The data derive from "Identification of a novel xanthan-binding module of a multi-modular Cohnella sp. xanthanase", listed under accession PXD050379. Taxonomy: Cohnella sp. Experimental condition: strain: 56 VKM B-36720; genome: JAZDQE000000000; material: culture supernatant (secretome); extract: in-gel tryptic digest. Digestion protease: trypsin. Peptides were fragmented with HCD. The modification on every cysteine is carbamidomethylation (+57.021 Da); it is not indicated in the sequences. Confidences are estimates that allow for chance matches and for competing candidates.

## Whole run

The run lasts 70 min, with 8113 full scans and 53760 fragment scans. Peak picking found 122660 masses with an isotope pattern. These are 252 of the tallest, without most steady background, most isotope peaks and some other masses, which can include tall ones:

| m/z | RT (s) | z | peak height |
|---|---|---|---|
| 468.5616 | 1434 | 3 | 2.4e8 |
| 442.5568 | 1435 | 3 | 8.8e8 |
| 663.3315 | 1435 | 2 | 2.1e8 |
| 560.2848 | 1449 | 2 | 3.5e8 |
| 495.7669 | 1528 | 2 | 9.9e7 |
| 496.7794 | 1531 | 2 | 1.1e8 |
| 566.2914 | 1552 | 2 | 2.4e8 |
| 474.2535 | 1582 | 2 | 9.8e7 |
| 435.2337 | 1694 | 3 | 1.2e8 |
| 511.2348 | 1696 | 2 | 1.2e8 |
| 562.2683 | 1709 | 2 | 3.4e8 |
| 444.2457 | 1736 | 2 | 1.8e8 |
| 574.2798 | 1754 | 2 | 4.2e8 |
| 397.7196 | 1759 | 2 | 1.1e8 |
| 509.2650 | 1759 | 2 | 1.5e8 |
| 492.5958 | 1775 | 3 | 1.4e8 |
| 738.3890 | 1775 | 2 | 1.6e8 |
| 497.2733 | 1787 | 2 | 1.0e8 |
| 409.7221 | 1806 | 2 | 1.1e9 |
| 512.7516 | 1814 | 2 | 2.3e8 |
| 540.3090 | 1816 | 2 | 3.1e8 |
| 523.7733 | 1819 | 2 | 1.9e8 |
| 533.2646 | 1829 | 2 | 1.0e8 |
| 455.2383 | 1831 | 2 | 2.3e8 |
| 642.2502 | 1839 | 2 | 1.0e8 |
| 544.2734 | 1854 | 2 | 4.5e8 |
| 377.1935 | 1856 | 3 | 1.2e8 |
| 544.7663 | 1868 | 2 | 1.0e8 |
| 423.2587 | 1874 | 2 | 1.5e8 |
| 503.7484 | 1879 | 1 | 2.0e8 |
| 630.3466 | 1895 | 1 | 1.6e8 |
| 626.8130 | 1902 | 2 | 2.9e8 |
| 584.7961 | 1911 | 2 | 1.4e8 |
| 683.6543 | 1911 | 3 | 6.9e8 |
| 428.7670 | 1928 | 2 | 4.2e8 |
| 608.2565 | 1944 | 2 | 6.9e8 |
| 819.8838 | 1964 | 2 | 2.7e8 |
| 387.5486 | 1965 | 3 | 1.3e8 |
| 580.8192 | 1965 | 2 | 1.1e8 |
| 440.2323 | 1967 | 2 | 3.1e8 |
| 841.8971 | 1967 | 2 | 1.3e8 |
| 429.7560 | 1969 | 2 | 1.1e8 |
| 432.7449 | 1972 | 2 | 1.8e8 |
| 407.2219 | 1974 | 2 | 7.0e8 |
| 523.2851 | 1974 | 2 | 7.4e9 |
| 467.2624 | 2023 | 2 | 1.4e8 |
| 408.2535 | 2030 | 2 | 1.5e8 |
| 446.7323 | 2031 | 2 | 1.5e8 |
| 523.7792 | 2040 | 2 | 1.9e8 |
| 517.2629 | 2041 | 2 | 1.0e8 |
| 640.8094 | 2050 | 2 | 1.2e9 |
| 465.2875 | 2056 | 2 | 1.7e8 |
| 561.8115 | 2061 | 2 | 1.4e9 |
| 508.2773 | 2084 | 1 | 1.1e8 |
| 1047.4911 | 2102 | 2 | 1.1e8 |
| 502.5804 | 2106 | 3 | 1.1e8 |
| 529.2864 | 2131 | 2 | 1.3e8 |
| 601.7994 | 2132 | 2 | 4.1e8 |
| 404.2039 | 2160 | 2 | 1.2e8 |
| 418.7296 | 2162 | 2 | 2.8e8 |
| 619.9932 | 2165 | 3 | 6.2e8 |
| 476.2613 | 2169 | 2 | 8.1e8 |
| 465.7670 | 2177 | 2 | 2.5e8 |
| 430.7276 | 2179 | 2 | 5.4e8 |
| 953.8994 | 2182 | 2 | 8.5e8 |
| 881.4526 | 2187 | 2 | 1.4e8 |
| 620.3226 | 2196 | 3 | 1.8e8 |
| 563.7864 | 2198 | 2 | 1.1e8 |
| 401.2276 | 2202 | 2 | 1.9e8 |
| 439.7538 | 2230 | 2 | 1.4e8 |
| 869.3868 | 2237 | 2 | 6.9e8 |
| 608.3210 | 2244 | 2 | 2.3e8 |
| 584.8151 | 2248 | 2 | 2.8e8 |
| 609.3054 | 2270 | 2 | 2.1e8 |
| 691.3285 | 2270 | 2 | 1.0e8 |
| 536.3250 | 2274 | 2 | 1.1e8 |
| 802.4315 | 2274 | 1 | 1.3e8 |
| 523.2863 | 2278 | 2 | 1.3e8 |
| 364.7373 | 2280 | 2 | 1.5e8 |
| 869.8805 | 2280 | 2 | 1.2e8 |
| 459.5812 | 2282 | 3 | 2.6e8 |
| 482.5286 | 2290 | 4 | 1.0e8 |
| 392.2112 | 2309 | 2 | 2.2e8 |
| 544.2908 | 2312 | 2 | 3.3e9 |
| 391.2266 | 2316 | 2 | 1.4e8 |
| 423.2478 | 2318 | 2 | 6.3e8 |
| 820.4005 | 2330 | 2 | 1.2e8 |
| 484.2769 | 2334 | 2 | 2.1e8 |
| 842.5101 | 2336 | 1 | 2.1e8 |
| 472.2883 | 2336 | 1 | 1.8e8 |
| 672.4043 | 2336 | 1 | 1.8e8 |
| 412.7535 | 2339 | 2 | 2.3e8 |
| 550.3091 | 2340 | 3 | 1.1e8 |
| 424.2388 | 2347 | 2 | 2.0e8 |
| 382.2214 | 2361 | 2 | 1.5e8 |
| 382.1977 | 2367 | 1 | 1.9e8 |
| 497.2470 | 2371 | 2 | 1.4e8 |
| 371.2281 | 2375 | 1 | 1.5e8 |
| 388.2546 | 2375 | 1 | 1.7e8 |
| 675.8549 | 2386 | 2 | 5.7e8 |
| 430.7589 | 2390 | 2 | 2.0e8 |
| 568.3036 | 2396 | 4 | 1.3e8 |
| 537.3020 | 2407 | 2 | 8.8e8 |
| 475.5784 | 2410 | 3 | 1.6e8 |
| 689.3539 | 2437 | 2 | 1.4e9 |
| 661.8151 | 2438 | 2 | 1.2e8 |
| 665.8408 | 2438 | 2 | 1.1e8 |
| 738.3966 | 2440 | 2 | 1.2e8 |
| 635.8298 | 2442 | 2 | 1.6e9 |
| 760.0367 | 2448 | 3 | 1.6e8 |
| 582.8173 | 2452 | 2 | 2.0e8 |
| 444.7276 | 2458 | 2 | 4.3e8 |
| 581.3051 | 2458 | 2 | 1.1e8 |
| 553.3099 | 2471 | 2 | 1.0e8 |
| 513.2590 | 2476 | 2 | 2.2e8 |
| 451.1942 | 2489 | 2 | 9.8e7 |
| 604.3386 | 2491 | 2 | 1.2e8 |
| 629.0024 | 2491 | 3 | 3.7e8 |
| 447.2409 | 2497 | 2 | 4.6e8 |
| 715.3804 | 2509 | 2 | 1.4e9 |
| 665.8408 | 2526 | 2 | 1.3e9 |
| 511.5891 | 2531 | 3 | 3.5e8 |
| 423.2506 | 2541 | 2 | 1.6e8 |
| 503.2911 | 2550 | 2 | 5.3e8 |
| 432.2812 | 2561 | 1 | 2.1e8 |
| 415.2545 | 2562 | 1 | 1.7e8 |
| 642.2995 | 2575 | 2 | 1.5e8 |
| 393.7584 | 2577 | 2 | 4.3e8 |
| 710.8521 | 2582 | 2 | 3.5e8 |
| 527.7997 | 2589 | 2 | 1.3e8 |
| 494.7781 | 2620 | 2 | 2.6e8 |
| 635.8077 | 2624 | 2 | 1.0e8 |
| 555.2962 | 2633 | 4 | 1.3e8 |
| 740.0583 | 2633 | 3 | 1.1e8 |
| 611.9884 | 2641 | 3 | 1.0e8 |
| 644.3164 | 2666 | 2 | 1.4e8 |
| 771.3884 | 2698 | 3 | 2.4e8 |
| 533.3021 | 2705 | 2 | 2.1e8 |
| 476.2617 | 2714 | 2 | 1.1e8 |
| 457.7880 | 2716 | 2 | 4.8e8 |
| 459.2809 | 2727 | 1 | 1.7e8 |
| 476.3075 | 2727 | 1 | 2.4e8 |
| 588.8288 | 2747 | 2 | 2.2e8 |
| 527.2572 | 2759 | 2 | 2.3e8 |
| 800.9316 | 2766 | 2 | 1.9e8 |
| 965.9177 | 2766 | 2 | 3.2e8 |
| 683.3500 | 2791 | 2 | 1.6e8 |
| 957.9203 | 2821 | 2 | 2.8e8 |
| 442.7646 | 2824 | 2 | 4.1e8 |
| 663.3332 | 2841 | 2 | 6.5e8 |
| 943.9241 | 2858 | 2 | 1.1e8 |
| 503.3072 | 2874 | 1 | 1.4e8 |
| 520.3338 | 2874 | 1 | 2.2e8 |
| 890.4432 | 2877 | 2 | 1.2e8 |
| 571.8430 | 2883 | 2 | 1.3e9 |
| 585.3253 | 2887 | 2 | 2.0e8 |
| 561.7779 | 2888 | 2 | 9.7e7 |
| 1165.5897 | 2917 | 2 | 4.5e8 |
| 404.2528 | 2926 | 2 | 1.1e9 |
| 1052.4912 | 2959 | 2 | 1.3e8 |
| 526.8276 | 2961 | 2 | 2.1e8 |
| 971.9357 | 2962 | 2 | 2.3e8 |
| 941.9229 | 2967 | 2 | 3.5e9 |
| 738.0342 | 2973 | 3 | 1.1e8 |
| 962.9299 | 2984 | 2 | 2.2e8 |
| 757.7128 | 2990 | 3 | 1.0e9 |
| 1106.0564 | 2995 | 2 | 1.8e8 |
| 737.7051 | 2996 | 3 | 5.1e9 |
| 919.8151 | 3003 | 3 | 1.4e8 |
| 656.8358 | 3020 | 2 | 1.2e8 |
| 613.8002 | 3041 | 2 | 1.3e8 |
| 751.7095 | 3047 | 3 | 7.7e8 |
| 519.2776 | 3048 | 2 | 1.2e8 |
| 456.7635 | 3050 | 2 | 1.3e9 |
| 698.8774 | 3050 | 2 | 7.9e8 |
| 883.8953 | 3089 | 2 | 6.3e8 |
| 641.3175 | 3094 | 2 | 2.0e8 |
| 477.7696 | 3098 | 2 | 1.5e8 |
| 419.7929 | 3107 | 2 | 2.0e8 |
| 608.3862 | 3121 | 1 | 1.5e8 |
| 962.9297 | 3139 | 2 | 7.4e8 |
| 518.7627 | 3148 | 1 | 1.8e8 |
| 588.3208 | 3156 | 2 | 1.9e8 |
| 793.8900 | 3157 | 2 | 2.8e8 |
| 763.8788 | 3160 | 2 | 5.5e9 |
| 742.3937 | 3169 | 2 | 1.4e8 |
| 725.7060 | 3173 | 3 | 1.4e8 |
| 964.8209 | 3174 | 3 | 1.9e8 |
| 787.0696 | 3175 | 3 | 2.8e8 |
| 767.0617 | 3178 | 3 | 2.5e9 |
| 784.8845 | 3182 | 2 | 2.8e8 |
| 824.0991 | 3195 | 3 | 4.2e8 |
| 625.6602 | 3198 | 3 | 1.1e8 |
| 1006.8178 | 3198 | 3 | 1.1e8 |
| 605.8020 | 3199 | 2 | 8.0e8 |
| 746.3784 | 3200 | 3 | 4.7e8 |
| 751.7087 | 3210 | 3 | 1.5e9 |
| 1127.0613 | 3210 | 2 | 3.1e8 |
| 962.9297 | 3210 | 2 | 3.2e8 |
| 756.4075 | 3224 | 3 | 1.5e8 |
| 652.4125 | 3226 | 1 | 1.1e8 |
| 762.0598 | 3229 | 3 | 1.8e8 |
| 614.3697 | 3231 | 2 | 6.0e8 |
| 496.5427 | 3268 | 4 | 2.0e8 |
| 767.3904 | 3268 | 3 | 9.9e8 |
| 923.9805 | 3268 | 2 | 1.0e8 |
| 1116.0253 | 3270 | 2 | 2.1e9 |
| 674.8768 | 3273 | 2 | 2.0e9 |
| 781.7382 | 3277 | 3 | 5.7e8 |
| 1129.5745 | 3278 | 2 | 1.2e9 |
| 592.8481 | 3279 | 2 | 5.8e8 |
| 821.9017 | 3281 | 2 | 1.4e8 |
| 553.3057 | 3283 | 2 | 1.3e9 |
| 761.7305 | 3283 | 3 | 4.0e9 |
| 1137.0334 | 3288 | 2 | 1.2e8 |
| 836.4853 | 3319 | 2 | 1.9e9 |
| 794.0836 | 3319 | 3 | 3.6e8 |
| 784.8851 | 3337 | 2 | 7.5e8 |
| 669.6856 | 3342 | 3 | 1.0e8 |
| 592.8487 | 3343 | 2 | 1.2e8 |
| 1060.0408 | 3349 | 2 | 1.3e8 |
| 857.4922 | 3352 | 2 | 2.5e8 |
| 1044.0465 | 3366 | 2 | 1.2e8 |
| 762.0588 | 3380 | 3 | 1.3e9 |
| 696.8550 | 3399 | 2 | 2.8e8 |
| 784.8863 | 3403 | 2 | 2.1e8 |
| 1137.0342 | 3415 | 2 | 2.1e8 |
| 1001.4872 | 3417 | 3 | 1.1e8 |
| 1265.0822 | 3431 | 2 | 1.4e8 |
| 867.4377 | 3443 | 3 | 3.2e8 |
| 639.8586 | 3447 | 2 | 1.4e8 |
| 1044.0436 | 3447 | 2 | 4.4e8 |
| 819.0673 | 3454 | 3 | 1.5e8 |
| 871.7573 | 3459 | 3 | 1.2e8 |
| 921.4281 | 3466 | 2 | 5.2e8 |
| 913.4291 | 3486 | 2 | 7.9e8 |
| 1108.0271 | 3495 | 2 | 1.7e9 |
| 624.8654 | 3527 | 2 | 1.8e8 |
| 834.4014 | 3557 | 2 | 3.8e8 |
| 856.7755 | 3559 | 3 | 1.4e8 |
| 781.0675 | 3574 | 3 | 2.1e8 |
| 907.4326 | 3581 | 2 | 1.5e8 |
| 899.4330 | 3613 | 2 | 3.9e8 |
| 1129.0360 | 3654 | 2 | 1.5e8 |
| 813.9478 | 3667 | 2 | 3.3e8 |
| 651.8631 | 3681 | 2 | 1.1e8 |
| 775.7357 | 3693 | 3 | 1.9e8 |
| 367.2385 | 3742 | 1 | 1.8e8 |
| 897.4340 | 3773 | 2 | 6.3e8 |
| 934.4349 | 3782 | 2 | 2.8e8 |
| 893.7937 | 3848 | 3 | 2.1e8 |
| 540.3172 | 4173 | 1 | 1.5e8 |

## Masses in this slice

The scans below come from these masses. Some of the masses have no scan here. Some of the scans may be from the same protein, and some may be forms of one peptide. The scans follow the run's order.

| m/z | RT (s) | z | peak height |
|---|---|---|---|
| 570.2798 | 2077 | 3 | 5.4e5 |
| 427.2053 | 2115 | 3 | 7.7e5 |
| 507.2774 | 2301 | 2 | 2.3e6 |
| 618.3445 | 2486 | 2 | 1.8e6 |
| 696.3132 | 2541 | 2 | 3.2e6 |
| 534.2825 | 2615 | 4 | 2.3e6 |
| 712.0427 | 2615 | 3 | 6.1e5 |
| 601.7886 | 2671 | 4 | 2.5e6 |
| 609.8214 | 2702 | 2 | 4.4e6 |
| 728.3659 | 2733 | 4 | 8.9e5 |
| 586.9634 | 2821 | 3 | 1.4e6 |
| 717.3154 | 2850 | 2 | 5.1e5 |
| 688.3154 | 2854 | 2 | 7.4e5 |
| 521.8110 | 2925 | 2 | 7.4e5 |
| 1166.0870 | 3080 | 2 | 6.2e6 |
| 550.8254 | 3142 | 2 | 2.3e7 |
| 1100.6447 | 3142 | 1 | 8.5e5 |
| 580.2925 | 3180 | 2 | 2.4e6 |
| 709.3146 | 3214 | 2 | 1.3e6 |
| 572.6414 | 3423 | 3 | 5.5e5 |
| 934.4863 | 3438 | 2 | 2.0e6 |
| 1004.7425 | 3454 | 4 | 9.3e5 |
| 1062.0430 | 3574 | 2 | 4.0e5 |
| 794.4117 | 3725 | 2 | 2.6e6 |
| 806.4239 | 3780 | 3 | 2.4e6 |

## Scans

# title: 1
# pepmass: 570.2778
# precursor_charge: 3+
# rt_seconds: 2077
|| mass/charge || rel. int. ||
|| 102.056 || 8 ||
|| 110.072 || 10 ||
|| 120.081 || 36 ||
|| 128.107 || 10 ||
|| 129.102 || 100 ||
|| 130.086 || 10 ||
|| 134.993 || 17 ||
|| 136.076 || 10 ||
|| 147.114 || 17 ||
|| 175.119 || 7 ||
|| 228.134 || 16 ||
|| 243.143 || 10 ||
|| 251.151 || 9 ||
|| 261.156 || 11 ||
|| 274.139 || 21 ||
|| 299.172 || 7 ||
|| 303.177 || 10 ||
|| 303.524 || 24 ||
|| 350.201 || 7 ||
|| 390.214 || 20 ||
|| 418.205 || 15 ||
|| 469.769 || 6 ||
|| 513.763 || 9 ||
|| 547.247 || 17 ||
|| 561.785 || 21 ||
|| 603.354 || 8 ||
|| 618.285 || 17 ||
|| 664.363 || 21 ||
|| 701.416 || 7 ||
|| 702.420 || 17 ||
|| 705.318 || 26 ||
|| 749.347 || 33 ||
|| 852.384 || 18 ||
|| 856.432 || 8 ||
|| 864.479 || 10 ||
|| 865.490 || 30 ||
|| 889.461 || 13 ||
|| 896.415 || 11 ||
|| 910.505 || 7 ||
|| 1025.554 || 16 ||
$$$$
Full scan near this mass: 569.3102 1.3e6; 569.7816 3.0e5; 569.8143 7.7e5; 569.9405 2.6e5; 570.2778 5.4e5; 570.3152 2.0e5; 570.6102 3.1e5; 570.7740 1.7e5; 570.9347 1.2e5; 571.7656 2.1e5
Ranking: {"KHFSQVEFSAEDAGR as its M+1 isotope": "near certain"}
From: 2-isopropylmalate synthase (leuA, A0ABT6TLH5, Cohnella hashimotonis)
What each peak is:
102.056 imm. E
110.072 imm. H
120.081 imm. F
175.119 y1+
303.177 y3+
418.205 y4+
547.247 y5+
618.285 y6+
705.318 y7+
852.384 y8+
856.432 b7+

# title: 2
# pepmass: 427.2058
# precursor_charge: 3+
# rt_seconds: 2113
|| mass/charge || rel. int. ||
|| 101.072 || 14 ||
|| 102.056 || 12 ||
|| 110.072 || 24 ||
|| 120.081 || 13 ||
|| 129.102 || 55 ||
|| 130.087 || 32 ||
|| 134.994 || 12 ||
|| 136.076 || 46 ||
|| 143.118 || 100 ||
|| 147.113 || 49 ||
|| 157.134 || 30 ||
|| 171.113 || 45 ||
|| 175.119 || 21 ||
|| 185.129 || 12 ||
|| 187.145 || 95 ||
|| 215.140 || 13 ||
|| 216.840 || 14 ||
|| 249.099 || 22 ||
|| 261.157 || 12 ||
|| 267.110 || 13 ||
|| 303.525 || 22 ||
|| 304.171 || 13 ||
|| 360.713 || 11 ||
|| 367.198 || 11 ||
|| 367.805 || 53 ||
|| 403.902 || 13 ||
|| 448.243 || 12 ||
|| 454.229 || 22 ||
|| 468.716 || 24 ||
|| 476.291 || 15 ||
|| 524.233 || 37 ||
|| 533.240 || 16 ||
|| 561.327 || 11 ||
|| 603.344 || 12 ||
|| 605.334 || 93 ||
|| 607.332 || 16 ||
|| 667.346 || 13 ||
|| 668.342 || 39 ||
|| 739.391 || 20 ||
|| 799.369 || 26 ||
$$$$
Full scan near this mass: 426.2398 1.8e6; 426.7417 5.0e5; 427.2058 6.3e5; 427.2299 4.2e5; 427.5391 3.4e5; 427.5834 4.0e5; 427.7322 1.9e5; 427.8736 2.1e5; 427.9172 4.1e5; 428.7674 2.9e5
Ranking: {"TIEHMDVSGYK": "near certain"}
From: 3-oxoacyl-[acyl-carrier-protein] synthase 2 (fabF, A0ABT6TWH7, Cohnella hashimotonis)
What each peak is:
102.056 imm. E
110.072 imm. H
129.102 y1-H2O+
130.087 y1-NH3+
136.076 imm. Y
147.113 y1+
187.145 a2+
215.140 b2+
367.198 y3+
454.229 y4+
468.716 y8++
524.233 y9-H2O++
533.240 y9++
799.369 y7+

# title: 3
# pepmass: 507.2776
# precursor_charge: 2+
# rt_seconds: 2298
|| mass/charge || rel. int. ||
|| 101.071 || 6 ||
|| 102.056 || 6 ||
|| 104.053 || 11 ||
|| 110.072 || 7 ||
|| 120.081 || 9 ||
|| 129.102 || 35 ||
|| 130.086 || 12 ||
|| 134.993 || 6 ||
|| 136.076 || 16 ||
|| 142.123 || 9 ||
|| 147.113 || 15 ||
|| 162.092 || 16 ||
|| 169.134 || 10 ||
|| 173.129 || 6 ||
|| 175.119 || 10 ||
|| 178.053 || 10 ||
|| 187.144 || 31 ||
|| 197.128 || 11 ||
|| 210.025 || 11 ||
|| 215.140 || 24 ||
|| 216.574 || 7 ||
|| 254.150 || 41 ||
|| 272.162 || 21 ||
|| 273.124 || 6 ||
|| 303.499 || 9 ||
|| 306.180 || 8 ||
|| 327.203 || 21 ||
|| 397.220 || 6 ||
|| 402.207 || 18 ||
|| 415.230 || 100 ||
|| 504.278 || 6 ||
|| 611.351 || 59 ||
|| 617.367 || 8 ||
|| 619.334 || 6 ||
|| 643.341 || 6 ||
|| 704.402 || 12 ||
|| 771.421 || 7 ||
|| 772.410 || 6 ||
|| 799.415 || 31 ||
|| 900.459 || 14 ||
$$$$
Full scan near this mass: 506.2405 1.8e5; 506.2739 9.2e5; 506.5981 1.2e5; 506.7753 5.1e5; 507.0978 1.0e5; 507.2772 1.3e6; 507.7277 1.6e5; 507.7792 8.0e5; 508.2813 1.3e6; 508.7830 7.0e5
Ranking: {"LTGMPVPGNK": "near certain"}
From: 2-isopropylmalate synthase (leuA, A0ABT6TLH5, Cohnella hashimotonis)
What each peak is:
104.053 imm. M
129.102 y1-H2O+
130.086 y1-NH3+
147.113 y1+
187.144 a2+
197.128 b2-H2O+
215.140 b2+
254.150 b3-H2O+
272.162 b3+
306.180 y6++
397.220 y4-H2O+
415.230 y4+
611.351 y6+
799.415 y8+
900.459 y9+

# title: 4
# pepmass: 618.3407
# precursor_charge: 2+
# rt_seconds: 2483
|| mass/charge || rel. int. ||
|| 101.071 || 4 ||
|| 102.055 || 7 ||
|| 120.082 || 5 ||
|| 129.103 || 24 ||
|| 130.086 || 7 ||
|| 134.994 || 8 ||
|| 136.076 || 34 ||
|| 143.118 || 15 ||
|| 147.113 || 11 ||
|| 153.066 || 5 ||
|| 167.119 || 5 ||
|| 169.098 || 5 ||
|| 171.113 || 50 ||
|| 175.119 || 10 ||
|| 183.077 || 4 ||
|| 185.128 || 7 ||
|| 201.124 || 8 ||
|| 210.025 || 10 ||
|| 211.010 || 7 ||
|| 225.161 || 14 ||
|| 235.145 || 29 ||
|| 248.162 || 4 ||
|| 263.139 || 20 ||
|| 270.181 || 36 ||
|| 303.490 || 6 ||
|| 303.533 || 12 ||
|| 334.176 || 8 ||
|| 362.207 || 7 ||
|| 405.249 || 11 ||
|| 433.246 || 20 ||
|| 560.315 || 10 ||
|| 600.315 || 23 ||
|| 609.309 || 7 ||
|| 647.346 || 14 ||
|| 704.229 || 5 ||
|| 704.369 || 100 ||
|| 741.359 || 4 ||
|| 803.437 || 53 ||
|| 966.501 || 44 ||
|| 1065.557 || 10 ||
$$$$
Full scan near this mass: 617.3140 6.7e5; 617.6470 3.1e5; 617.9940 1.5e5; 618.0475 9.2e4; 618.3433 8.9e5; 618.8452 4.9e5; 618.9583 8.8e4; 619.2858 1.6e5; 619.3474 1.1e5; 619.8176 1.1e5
Ranking: {"VAVYVGSGTGGLR": "near certain"}
From: 3-oxoacyl-[acyl-carrier-protein] synthase 2 (fabF, A0ABT6TWH7, Cohnella hashimotonis)
What each peak is:
136.076 imm. Y
143.118 a2+
171.113 b2+
175.119 y1+
235.145 internal VY-CO
263.139 internal VY
270.181 b3+
334.176 internal AVY
362.207 internal VYV
405.249 a4+
433.246 b4+
560.315 y6+
647.346 y7+
704.369 y8+
803.437 y9+
966.501 y10+

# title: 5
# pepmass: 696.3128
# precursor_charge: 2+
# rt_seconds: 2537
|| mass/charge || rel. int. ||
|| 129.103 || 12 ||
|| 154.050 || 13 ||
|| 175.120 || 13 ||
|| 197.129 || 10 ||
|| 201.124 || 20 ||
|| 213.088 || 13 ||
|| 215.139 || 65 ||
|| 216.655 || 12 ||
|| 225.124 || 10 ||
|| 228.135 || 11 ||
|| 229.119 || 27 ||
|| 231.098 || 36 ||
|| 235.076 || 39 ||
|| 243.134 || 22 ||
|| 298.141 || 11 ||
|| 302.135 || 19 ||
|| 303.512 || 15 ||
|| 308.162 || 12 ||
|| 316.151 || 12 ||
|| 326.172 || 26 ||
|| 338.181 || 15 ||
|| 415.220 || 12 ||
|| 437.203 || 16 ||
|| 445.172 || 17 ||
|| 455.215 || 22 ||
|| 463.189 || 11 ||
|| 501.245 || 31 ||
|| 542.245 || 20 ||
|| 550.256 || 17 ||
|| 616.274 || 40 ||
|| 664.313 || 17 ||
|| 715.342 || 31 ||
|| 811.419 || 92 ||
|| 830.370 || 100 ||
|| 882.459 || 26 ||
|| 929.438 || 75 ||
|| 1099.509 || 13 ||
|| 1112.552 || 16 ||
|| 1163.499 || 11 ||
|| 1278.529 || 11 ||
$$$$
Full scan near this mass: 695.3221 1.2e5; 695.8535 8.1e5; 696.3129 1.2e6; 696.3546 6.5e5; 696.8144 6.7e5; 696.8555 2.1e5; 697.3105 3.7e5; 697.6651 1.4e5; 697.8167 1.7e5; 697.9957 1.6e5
Ranking: {"LDSM(+15.99)VDVDYYR": "near certain"}
From: Aconitate hydratase (acnA, A0ABT6TQS6, Cohnella hashimotonis)
What each peak is:
175.120 y1+
201.124 a2+
229.119 b2+
235.076 internal SM(+15.99)
298.141 b3-H2O+
316.151 b3+
338.181 y2+
445.172 b4-H2O+
463.189 b4+
501.245 y3+
616.274 y4+
664.313 p-CH4SO++
715.342 y5+
830.370 y6+
929.438 y7+
1099.509 y9-CH4SO+
1163.499 y9+
1278.529 y10+

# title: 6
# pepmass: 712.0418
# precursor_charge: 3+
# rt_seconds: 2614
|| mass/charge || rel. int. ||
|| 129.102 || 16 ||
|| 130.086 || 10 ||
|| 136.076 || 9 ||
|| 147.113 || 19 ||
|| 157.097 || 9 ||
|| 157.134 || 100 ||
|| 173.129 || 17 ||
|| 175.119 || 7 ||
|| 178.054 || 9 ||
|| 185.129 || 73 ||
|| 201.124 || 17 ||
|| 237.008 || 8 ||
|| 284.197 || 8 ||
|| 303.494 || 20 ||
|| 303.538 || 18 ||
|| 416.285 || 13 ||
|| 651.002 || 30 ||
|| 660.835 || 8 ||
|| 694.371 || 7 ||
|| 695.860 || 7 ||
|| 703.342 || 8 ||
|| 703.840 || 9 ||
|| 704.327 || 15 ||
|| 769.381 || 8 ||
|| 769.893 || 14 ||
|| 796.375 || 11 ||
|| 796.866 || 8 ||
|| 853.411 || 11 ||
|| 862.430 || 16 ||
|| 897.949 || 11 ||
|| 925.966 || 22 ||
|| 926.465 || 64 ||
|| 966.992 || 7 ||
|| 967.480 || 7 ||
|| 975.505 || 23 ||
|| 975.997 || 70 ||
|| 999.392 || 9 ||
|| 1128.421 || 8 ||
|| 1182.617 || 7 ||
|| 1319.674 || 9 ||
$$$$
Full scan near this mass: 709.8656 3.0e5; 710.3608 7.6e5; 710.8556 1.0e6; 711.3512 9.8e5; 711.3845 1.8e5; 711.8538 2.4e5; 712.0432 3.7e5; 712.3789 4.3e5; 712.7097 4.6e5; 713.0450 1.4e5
Ranking: {"AIVGANAFAHESGIHQDGVLK": "very likely"}
From: 2-isopropylmalate synthase (leuA, A0ABT6TLH5, Cohnella hashimotonis)
What each peak is:
129.102 y1-H2O+
130.086 y1-NH3+
147.113 y1+
157.097 internal VG
157.134 a2+
185.129 b2+
284.197 b3+
416.285 y4+
660.835 b14-H2O++
695.860 y13++
853.411 y16-NH3++
925.966 y18++
966.992 y19-NH3++
975.505 y19++
1182.617 y11+
1319.674 y12+

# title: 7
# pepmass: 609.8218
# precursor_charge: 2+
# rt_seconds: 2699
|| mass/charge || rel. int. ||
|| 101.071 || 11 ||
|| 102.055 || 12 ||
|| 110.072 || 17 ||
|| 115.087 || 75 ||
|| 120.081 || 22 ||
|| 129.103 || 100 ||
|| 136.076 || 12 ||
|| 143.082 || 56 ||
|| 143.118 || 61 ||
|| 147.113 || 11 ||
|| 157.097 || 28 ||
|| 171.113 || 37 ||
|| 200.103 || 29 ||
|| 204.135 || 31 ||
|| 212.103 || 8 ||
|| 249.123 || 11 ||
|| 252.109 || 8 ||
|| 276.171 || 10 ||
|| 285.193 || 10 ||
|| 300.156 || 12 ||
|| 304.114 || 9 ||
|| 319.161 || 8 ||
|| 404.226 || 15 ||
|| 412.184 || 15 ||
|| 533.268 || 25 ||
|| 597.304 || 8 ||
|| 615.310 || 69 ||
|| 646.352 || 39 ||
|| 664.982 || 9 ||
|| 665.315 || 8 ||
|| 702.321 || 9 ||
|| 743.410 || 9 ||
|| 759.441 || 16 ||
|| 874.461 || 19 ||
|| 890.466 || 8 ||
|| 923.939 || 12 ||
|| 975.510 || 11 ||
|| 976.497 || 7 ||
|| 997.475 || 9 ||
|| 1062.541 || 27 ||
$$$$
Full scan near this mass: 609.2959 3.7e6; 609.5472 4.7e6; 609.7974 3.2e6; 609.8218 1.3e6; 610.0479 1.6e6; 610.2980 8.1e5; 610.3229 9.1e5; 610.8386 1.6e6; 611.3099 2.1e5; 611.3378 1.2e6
Ranking: {"GVSTDILEASAR": "near certain"}
From: 2-isopropylmalate synthase (leuA, A0ABT6TLH5, Cohnella hashimotonis)
What each peak is:
102.055 imm. E
129.103 a2+
157.097 b2+
304.114 internal STD
404.226 y4+
533.268 y5+
646.352 y6+
759.441 y7+
874.461 y8+
975.510 y9+
1062.541 y10+
Probably co-isolated: AAGLEFGYHNHAFEFKPAQDGK, 4+, precursor 609.30. Ions: b2+ 143.082, y1+ 147.113, b3+ 200.103, y2+ 204.135, y3+ 319.161, y6+ 615.310, y7+ 743.410

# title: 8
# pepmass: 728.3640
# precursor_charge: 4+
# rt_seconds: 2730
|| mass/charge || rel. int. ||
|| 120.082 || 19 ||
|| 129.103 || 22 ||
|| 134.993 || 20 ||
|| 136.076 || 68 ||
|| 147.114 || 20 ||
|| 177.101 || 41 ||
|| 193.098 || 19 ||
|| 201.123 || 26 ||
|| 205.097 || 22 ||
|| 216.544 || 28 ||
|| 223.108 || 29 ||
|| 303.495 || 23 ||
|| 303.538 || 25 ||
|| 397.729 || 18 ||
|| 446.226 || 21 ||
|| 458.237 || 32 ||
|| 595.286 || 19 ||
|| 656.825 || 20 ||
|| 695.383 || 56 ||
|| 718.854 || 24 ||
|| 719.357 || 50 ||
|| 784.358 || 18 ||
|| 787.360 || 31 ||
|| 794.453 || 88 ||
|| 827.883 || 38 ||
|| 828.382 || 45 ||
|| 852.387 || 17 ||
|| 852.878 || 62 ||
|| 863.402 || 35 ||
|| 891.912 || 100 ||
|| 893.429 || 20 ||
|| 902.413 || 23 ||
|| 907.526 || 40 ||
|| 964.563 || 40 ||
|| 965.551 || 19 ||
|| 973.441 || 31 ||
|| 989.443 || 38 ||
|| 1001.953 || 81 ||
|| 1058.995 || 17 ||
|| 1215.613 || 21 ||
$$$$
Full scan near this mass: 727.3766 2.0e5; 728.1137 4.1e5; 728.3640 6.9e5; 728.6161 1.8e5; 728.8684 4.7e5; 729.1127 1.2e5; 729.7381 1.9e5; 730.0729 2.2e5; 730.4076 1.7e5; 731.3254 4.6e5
Ranking: {"GARPLAEVIGYGASSDAYHQVATHPEGR as its M+1 isotope": "very likely"}
From: 3-oxoacyl-[acyl-carrier-protein] synthase 2 (fabF, A0ABT6TWH7, Cohnella hashimotonis)
What each peak is:
136.076 imm. Y
397.729 b8++
458.237 y4+
595.286 y5+
695.383 b7+
784.358 y14++
794.453 b8+
827.883 y15++
828.382 y15++ M+1
863.402 y16++
891.912 y17++
893.429 b26+++
907.526 b9+
964.563 b10+
973.441 y18++
1001.953 y19++

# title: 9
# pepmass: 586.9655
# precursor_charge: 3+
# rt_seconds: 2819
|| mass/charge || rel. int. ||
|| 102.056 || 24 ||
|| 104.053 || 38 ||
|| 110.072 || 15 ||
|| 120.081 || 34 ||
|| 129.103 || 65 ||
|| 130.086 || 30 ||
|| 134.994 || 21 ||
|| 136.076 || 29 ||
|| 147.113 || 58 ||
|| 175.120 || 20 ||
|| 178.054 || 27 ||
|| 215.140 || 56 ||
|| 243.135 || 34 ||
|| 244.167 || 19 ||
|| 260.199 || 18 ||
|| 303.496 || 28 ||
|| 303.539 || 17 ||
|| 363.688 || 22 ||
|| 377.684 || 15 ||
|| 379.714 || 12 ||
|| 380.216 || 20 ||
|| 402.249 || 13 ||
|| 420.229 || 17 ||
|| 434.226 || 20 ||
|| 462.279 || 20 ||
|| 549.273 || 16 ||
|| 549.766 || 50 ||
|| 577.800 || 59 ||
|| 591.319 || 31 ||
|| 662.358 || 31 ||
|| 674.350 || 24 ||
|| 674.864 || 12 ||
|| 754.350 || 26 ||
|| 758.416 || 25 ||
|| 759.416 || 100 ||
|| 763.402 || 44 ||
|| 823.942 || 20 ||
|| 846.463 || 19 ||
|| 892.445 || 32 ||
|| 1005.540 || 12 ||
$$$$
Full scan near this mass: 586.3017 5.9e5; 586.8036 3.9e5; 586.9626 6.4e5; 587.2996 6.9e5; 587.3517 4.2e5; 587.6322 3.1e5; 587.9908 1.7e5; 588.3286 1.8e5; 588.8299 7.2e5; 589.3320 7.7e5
Ranking: {"MEKHEVLEAAE(+14.02)AM(+15.99)IK": "long shot"}
From: 2-isopropylmalate synthase (leuA, A0ABT6TLH5, Cohnella hashimotonis), if the peptide is right
What each peak is:
102.056 imm. E
104.053 imm. M
110.072 imm. H
129.103 y1-H2O+
130.086 y1-NH3+
147.113 y1+
260.199 y2+
377.684 b6++
434.226 b7++
674.350 y6-H2O+
754.350 b6+
763.402 y7+
892.445 y8+
1005.540 y9+

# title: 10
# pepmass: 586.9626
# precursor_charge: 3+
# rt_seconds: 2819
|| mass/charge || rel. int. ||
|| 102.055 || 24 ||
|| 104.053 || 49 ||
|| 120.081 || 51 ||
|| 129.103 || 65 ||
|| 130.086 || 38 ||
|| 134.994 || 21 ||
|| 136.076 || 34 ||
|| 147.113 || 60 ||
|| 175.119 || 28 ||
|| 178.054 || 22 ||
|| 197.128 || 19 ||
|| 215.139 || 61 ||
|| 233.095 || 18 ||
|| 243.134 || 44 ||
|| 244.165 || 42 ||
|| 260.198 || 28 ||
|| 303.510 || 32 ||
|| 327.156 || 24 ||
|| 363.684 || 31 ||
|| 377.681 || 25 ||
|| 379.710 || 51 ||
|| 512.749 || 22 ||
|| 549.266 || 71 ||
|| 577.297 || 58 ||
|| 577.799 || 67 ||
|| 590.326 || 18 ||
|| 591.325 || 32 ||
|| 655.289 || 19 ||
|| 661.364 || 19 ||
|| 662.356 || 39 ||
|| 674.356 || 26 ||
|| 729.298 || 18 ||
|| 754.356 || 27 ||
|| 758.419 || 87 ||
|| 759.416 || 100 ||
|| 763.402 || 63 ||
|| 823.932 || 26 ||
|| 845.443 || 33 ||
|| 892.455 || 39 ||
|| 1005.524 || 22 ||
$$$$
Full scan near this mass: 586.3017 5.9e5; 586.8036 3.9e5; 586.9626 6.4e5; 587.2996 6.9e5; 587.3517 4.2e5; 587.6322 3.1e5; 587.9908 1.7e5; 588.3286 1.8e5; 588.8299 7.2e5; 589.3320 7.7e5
Ranking: {"MEKHEVLEAAE(+14.02)AM(+15.99)IK": "long shot"}
From: 2-isopropylmalate synthase (leuA, A0ABT6TLH5, Cohnella hashimotonis), if the peptide is right
What each peak is:
102.055 imm. E
104.053 imm. M
129.103 y1-H2O+
130.086 y1-NH3+
147.113 y1+
233.095 a2+
260.198 y2+
377.681 b6++
655.289 b5+
674.356 y6-H2O+
754.356 b6+
763.402 y7+
1005.524 y9+

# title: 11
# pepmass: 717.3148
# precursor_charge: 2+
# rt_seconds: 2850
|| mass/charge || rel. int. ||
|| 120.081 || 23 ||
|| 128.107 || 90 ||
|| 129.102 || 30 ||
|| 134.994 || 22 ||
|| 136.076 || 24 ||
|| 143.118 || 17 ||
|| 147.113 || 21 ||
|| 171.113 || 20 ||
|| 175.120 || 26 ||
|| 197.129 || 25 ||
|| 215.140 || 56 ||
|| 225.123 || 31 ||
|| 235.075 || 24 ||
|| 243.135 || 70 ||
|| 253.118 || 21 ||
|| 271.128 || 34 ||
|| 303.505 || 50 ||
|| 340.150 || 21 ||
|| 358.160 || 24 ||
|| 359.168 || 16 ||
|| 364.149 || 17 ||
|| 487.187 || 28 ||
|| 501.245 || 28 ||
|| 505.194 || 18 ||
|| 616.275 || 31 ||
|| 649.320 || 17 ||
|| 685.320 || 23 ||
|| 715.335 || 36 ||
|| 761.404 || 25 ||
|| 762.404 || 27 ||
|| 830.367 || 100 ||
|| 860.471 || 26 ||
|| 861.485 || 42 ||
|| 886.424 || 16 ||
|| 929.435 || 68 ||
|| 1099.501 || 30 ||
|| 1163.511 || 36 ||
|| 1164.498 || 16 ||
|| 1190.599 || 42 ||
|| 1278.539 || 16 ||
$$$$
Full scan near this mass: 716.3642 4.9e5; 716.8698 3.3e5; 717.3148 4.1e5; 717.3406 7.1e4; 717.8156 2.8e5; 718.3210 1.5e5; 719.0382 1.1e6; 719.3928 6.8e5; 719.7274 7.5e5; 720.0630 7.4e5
Relative to scan 5, this peptide measures about 42.00 Da heavier. Recurring here: that scan's y1+, y3+, y4+, y5+, y6+, y7+, y9+ and y10+. Shifted by that mass: that scan's b2+ to 271.128, b3+ to 358.160, b4+ to 505.194.
Ranking: {"(+42.01)-LDSM(+15.99)VDVDYYR": "very likely"}
From: Aconitate hydratase (acnA, A0ABT6TQS6, Cohnella hashimotonis)
What each peak is:
128.107 a1+
136.076 imm. Y
175.120 y1+
235.075 internal SM(+15.99)
243.135 a2+
253.118 b2-H2O+
271.128 b2+
340.150 b3-H2O+
358.160 b3+
487.187 b4-H2O+
501.245 y3+
505.194 b4+
616.275 y4+
685.320 p-CH4SO++
715.335 y5+
830.367 y6+
929.435 y7+
1099.501 y9-CH4SO+
1163.511 y9+
1278.539 y10+

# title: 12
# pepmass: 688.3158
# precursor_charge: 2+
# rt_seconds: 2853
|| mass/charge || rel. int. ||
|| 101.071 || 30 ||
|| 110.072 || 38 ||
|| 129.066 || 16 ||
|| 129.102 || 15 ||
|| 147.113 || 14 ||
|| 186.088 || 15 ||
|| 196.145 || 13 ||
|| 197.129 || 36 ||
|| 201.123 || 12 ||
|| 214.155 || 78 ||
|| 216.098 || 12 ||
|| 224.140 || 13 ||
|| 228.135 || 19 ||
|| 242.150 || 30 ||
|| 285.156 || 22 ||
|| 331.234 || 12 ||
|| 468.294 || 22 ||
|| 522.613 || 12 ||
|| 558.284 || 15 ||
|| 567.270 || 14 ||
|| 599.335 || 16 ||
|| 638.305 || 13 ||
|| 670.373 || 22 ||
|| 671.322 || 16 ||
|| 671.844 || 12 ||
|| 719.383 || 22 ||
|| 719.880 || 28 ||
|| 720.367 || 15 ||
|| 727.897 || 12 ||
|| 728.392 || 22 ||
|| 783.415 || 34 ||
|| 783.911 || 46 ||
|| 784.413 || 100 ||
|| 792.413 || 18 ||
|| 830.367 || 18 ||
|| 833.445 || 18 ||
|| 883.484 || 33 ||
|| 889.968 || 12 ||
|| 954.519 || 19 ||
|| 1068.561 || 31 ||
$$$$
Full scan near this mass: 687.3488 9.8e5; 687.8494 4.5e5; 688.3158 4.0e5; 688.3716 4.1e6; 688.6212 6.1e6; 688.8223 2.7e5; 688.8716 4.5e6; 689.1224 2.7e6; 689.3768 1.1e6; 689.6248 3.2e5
Ranking: {"LDSMVDVDYYR": "toss-up"}
From: Aconitate hydratase (acnA, A0ABT6TQS6, Cohnella hashimotonis), if the peptide is right
What each peak is:
201.123 a2+
830.367 y6+

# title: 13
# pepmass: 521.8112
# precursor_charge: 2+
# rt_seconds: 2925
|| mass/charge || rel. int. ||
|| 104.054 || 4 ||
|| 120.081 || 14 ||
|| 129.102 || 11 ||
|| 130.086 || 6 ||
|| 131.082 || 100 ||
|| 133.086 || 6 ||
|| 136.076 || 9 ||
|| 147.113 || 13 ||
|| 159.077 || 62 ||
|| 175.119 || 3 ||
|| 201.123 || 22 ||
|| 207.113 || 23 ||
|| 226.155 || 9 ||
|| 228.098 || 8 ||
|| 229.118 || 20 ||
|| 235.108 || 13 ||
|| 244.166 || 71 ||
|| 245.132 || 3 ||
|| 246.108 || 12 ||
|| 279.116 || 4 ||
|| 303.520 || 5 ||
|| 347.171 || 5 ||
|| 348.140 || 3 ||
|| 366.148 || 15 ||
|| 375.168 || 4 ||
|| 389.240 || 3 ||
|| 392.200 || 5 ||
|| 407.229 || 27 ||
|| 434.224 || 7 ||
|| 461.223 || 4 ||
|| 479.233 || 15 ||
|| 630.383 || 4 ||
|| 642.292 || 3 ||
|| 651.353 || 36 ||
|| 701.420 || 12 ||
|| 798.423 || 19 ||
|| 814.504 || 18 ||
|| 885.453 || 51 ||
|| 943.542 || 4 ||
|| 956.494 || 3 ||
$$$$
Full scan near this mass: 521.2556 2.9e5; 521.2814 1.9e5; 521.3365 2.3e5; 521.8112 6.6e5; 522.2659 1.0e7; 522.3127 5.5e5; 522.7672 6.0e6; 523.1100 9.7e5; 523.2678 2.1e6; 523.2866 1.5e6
Ranking: {"VEIALQLEK": "near certain"}
From: 2-isopropylmalate synthase (leuA, A0ABT6TLH5, Cohnella hashimotonis)
What each peak is:
129.102 y1-H2O+
130.086 y1-NH3+
147.113 y1+
201.123 a2+
229.118 b2+
389.240 y3+
630.383 y5+
701.420 y6+
814.504 y7+
943.542 y8+
Probably co-isolated: SASFMLYPK, 2+, precursor 522.27. Ions: b2+ 159.077, y2+ 244.166, b3+ 246.108, y3+ 407.229, y5+ 651.353, y6+ 798.423, y7+ 885.453, y8+ 956.494

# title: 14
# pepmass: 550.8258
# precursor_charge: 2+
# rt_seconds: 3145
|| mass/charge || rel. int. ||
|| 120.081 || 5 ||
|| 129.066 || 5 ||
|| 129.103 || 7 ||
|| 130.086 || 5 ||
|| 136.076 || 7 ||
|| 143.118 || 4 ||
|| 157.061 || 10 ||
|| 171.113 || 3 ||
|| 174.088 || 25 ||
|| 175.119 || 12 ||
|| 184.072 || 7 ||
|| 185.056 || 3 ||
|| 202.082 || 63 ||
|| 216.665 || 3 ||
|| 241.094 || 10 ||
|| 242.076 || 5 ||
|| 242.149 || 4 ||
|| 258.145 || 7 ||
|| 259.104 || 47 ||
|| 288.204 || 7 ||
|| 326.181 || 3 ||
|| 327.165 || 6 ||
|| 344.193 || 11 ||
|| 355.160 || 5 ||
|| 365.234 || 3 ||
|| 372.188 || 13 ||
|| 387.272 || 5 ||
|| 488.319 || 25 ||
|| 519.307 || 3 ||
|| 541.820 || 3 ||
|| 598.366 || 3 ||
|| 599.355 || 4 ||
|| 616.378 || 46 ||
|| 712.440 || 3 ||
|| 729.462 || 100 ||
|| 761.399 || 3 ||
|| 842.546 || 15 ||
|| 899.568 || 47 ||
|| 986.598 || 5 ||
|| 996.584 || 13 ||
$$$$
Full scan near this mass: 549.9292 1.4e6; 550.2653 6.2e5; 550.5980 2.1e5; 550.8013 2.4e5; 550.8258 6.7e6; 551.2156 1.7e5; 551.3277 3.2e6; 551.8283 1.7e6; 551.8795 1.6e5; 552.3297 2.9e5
Ranking: {"NSGILQTVLR": "near certain"}
From: Aconitate hydratase (acnA, A0ABT6TQS6, Cohnella hashimotonis)
What each peak is:
143.118 internal GI-CO
171.113 internal GI
174.088 a2+
175.119 y1+
184.072 b2-H2O+
185.056 b2-NH3+
202.082 b2+
241.094 b3-H2O+
242.076 b3-NH3+
242.149 internal LQ
258.145 internal SGI
259.104 b3+
288.204 y2+
344.193 a4+
355.160 b4-NH3+
365.234 y6++
372.188 b4+
387.272 y3+
488.319 y4+
541.820 p-H2O++
598.366 y5-H2O+
599.355 y5-NH3+
616.378 y5+
712.440 y6-NH3+
729.462 y6+
842.546 y7+
899.568 y8+
986.598 y9+

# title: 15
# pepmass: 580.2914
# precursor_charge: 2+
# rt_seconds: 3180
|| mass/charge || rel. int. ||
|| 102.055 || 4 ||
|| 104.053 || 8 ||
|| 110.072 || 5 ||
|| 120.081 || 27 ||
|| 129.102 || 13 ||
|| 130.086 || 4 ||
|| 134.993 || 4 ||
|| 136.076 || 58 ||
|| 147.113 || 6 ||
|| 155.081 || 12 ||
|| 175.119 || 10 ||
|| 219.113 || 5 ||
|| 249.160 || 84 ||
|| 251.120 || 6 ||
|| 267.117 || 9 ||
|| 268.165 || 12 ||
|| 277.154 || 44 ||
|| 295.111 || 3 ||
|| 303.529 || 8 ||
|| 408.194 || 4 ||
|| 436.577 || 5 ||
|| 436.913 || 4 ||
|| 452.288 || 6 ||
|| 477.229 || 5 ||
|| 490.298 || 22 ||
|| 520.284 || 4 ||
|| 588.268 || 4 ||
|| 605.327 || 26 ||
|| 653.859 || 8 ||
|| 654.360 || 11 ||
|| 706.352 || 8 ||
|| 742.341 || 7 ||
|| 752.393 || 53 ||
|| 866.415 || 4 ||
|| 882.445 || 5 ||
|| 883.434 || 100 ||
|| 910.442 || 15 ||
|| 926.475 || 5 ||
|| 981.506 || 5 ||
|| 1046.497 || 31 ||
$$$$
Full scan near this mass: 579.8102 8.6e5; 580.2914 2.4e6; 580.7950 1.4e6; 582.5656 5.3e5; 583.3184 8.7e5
Ranking: {"IYMFDTTLR": "very likely"}
From: 2-isopropylmalate synthase (leuA, A0ABT6TLH5, Cohnella hashimotonis)
What each peak is:
104.053 imm. M
120.081 imm. F
136.076 imm. Y
175.119 y1+
249.160 a2+
267.117 internal YM-CO
277.154 b2+
295.111 internal YM
408.194 b3+
490.298 y4+
605.327 y5+
752.393 y6+
883.434 y7+
1046.497 y8+

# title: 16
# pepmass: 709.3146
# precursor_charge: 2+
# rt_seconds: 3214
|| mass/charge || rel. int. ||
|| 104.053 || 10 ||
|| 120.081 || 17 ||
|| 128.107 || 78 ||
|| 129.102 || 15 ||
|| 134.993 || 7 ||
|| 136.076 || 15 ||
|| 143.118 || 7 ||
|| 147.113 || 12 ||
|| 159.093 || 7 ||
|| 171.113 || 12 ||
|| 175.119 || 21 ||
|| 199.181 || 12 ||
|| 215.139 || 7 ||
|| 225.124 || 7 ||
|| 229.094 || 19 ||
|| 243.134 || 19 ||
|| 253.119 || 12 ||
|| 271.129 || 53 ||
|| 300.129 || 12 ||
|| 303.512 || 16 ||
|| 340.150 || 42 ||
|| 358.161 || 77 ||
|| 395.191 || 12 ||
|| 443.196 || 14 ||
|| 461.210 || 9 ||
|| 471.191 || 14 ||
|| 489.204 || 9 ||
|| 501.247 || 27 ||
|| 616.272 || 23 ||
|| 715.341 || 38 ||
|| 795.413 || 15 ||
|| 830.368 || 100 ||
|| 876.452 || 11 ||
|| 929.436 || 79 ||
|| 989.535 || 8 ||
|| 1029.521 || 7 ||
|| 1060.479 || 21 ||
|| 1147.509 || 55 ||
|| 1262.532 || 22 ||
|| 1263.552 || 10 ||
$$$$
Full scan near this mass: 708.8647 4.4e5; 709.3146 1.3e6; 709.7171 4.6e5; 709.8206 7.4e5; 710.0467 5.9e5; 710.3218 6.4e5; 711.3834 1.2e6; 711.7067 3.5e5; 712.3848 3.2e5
Compared with scan 11, the neutral mass is about 16.00 Da lighter. Recurring here: scan 11's b2+, b3+, y1+, y3+, y4+, y5+, y6+ and y7+. Moved by the same mass: scan 11's b4+ to 489.204, y9+ to 1147.509, y10+ to 1262.532.
Ranking: {"(+42.01)-LDSMVDVDYYR": "very likely"}
From: Aconitate hydratase (acnA, A0ABT6TQS6, Cohnella hashimotonis)
What each peak is:
104.053 imm. M
128.107 a1+
136.076 imm. Y
175.119 y1+
243.134 a2+
253.119 b2-H2O+
271.129 b2+
340.150 b3-H2O+
358.161 b3+
471.191 b4-H2O+
489.204 b4+
501.247 y3+
616.272 y4+
715.341 y5+
830.368 y6+
929.436 y7+
1060.479 y8+
1147.509 y9+
1262.532 y10+

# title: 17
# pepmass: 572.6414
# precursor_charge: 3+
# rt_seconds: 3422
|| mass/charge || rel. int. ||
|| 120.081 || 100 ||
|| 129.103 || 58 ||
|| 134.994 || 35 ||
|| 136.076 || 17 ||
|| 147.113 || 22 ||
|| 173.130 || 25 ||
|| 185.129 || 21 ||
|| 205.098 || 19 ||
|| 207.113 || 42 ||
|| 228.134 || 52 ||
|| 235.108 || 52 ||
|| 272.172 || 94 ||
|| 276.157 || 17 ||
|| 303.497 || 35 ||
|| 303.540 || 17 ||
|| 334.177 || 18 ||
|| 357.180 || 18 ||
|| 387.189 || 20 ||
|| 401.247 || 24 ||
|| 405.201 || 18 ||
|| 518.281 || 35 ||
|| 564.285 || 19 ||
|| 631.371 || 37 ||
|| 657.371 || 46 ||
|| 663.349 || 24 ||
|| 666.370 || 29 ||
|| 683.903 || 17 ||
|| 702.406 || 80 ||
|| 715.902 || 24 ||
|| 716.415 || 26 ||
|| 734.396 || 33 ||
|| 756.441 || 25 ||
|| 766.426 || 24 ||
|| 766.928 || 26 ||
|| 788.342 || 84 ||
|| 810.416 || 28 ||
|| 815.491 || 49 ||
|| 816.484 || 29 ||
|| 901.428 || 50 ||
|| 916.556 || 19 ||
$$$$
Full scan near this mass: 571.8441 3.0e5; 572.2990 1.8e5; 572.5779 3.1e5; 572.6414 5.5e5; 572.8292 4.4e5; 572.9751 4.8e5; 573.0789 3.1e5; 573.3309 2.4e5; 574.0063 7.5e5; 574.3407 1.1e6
Ranking: {"KDVSNEDILALLEEK": "near certain"}
From: 2-isopropylmalate synthase (leuA, A0ABT6TLH5, Cohnella hashimotonis)
What each peak is:
129.103 y1-H2O+
147.113 y1+
276.157 y2+
387.189 y3-H2O+
405.201 y3+
518.281 y4+
631.371 y5+
702.406 y6+
788.342 b7+
815.491 y7+
901.428 b8+

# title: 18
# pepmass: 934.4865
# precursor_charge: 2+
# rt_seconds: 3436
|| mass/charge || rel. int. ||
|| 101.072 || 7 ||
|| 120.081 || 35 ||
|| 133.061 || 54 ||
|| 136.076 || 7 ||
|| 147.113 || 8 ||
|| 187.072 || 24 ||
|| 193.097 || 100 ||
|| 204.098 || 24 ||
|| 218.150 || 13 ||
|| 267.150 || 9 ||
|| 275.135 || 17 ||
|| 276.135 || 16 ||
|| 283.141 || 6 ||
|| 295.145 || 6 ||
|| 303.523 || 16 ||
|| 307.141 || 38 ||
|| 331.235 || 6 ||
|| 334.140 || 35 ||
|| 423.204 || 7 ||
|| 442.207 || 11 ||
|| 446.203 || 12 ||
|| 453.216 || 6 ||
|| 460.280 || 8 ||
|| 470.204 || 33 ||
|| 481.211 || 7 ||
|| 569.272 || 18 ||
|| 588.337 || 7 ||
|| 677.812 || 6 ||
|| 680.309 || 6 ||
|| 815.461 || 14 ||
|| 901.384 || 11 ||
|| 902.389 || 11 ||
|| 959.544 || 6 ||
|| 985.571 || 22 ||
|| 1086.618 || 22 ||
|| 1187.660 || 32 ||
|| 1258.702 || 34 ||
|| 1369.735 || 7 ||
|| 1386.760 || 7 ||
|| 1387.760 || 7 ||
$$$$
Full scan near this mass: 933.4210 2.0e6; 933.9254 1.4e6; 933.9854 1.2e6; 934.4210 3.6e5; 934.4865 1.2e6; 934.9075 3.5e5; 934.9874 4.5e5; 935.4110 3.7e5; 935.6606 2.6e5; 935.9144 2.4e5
Ranking: {"GEFFQATTGLNLQEIAK as its M+1 isotope": "near certain"}
From: 2-isopropylmalate synthase (leuA, A0ABT6TLH5, Cohnella hashimotonis)
What each peak is:
101.072 imm. Q
120.081 imm. F
147.113 y1+
187.072 b2+
218.150 y2+
267.150 internal FF-CO
276.135 internal FQ
295.145 internal FF
331.235 y3+
334.140 b3+
423.204 internal FFQ
453.216 a4+
460.280 y4+
481.211 b4+
588.337 y5+
680.309 b6+
815.461 y7+
985.571 y9+
1086.618 y10+
1187.660 y11+
1258.702 y12+
1369.735 y13-NH3+
1386.760 y13+
1387.760 y13+ M+1

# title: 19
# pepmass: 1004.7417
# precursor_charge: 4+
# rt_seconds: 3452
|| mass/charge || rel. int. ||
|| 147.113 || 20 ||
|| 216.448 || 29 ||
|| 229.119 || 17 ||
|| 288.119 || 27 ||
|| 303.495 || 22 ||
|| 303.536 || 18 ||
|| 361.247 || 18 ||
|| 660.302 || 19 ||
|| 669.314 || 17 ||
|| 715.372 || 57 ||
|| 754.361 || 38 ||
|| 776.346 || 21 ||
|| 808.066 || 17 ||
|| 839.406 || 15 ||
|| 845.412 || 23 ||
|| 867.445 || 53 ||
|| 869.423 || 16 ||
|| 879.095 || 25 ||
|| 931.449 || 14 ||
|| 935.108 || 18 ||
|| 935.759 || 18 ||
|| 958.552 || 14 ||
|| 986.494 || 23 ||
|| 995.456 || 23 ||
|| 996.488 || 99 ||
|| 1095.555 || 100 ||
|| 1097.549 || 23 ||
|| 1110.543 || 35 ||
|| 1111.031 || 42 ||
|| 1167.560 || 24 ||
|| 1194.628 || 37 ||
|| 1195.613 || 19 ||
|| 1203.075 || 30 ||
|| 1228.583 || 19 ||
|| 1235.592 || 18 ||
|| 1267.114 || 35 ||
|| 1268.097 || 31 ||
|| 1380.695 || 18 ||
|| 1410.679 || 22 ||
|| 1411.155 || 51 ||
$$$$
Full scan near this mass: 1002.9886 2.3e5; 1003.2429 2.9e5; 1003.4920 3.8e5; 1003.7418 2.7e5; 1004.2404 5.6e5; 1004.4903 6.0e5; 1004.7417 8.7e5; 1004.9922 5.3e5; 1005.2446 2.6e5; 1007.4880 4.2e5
Ranking: {"TPAGIGSHTAEGNGSVDAIYHAINAQTGEVVELDDYTIK as its M+2 isotope": "very likely"}
From: 2-isopropylmalate synthase (leuA, A0ABT6TLH5, Cohnella hashimotonis)
What each peak is:
147.113 y1+
229.119 internal EV
288.119 internal TGE
361.247 y3+
660.302 b15-H2O++
669.314 b15++
754.361 y6+
776.346 b17++
867.445 y7+
996.488 y8+
1095.555 y9+
1110.543 b23++
1167.560 b24++
1194.628 y10+
1203.075 b25++
1267.114 b26++
1380.695 y12+
1410.679 b29++

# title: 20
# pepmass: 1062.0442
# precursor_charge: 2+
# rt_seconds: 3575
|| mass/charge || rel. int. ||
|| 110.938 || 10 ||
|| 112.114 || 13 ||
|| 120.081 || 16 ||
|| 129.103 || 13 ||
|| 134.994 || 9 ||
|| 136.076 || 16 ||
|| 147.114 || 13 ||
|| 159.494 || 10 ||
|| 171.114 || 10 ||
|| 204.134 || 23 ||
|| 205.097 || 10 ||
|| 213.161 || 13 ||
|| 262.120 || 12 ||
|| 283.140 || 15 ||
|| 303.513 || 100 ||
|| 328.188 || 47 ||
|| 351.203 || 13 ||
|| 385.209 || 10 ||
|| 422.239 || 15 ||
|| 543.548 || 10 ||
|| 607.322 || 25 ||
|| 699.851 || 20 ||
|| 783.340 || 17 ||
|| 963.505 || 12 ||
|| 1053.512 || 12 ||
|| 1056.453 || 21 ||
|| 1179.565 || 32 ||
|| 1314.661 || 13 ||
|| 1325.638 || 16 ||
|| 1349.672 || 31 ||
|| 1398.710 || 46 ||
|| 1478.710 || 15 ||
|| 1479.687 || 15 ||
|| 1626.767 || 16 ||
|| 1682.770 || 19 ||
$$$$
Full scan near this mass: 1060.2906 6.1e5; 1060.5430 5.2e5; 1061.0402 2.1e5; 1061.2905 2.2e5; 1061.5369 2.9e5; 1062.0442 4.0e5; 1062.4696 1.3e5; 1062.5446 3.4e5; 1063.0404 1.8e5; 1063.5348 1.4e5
Ranking: {"LVDLGFEGLSEEQVNAAFGK": "near certain"}
From: 2-isopropylmalate synthase (leuA, A0ABT6TLH5, Cohnella hashimotonis)
What each peak is:
120.081 imm. F
129.103 y1-H2O+
147.114 y1+
171.114 internal LG
204.134 y2+
205.097 internal GF
213.161 b2+
328.188 b3+
351.203 y3+
385.209 internal VDLG
422.239 y4+
607.322 y6+
963.505 y9+
1053.512 p-NH3++
1179.565 y11+
1349.672 y13+
1478.710 y14+

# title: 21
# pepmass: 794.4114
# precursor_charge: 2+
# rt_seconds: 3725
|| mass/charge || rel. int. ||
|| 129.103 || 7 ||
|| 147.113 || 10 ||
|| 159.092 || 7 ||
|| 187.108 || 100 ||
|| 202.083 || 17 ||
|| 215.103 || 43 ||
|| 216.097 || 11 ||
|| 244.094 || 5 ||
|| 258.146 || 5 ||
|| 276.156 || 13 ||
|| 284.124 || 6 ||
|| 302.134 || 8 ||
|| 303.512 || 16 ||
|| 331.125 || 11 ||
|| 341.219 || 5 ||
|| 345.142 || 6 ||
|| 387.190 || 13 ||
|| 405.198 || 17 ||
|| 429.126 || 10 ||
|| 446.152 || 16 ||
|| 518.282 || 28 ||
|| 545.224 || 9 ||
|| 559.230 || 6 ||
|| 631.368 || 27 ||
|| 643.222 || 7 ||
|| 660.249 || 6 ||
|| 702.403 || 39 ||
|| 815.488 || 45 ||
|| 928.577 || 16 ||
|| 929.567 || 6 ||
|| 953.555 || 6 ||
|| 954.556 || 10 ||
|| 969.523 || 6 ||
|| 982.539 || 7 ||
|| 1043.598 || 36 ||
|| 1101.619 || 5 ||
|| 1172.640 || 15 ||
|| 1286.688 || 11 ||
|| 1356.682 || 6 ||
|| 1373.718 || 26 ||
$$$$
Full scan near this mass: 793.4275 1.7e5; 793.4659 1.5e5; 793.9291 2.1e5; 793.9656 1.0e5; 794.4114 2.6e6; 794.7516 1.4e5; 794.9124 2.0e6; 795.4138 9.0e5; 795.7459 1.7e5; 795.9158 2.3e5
Compared with scan 17, this peptide measures about 128.09 Da lighter. Recurring here: that scan's y1+, y2+, y3+, y4+, y5+, y6+ and y7+. Moved by the same mass: that scan's b7+ to 660.249 (b6+ here).
Ranking: {"DVSNEDILALLEEK": "near certain"}
From: 2-isopropylmalate synthase (leuA, A0ABT6TLH5, Cohnella hashimotonis)
What each peak is:
129.103 y1-H2O+
147.113 y1+
187.108 a2+
202.083 internal SN
215.103 b2+
216.097 internal NE-CO
244.094 internal NE
258.146 y2-H2O+
276.156 y2+
284.124 b3-H2O+
302.134 b3+
331.125 internal SNE
387.190 y3-H2O+
405.198 y3+
446.152 internal SNED
518.282 y4+
545.224 b5+
631.368 y5+
643.222 b6-NH3+
660.249 b6+
702.403 y6+
815.488 y7+
928.577 y8+
1043.598 y9+
1172.640 y10+
1286.688 y11+
1356.682 y12-NH3+
1373.718 y12+

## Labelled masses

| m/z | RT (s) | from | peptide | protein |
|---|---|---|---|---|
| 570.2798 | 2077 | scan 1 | KHFSQVEFSAEDAGR as its M+1 isotope | leuA |
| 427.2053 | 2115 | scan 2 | TIEHMDVSGYK | fabF |
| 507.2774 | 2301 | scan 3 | LTGMPVPGNK | leuA |
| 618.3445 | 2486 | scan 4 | VAVYVGSGTGGLR | fabF |
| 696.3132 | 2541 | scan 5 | LDSM(+15.99)VDVDYYR | acnA |
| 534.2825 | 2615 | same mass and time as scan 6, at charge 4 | AIVGANAFAHESGIHQDGVLK | leuA |
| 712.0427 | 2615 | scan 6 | AIVGANAFAHESGIHQDGVLK | leuA |
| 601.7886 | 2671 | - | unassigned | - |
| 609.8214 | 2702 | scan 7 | GVSTDILEASAR | leuA |
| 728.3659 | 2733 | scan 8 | GARPLAEVIGYGASSDAYHQVATHPEGR as its M+1 isotope | fabF |
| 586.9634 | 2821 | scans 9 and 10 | MEKHEVLEAAE(+14.02)AM(+15.99)IK (only a guess) | leuA, if the peptide is right |
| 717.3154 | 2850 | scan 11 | (+42.01)-LDSM(+15.99)VDVDYYR | acnA |
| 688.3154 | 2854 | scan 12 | LDSMVDVDYYR (uncertain) | acnA, if the peptide is right |
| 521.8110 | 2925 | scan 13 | VEIALQLEK | leuA |
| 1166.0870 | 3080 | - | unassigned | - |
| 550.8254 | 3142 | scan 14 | NSGILQTVLR | acnA |
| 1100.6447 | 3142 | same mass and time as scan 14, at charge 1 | NSGILQTVLR | acnA |
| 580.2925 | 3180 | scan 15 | IYMFDTTLR | leuA |
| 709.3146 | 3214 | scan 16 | (+42.01)-LDSMVDVDYYR | acnA |
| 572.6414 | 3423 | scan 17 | KDVSNEDILALLEEK | leuA |
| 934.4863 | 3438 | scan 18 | GEFFQATTGLNLQEIAK as its M+1 isotope | leuA |
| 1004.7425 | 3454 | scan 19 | TPAGIGSHTAEGNGSVDAIYHAINAQTGEVVELDDYTIK as its M+2 isotope | leuA |
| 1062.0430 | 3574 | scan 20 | LVDLGFEGLSEEQVNAAFGK | leuA |
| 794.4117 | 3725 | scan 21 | DVSNEDILALLEEK | leuA |
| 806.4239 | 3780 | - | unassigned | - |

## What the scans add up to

- Scans 1, 3, 6, 7, 13, 15, 17, 18, 19, 20 and 21: 11 peptides of 2-isopropylmalate synthase (leuA, A0ABT6TLH5, Cohnella hashimotonis). These scans cover residues 4-12, 28-36, 130-144, 251-267, 275-305, 340-359, 368-382, 413-451 and 478-489 of its 518 residues. Scans 9 and 10 may belong here too.
- Scans 2, 4 and 8: 3 peptides of 3-oxoacyl-[acyl-carrier-protein] synthase 2 (fabF, A0ABT6TWH7, Cohnella hashimotonis). These scans cover residues 35-45, 99-111 and 249-276 of its 414 residues.
- Scans 5, 11, 14 and 16: 2 peptides of Aconitate hydratase (acnA, A0ABT6TQS6, Cohnella hashimotonis). These scans cover residues 878-898 of its 904 residues. Scan 12 may belong here too.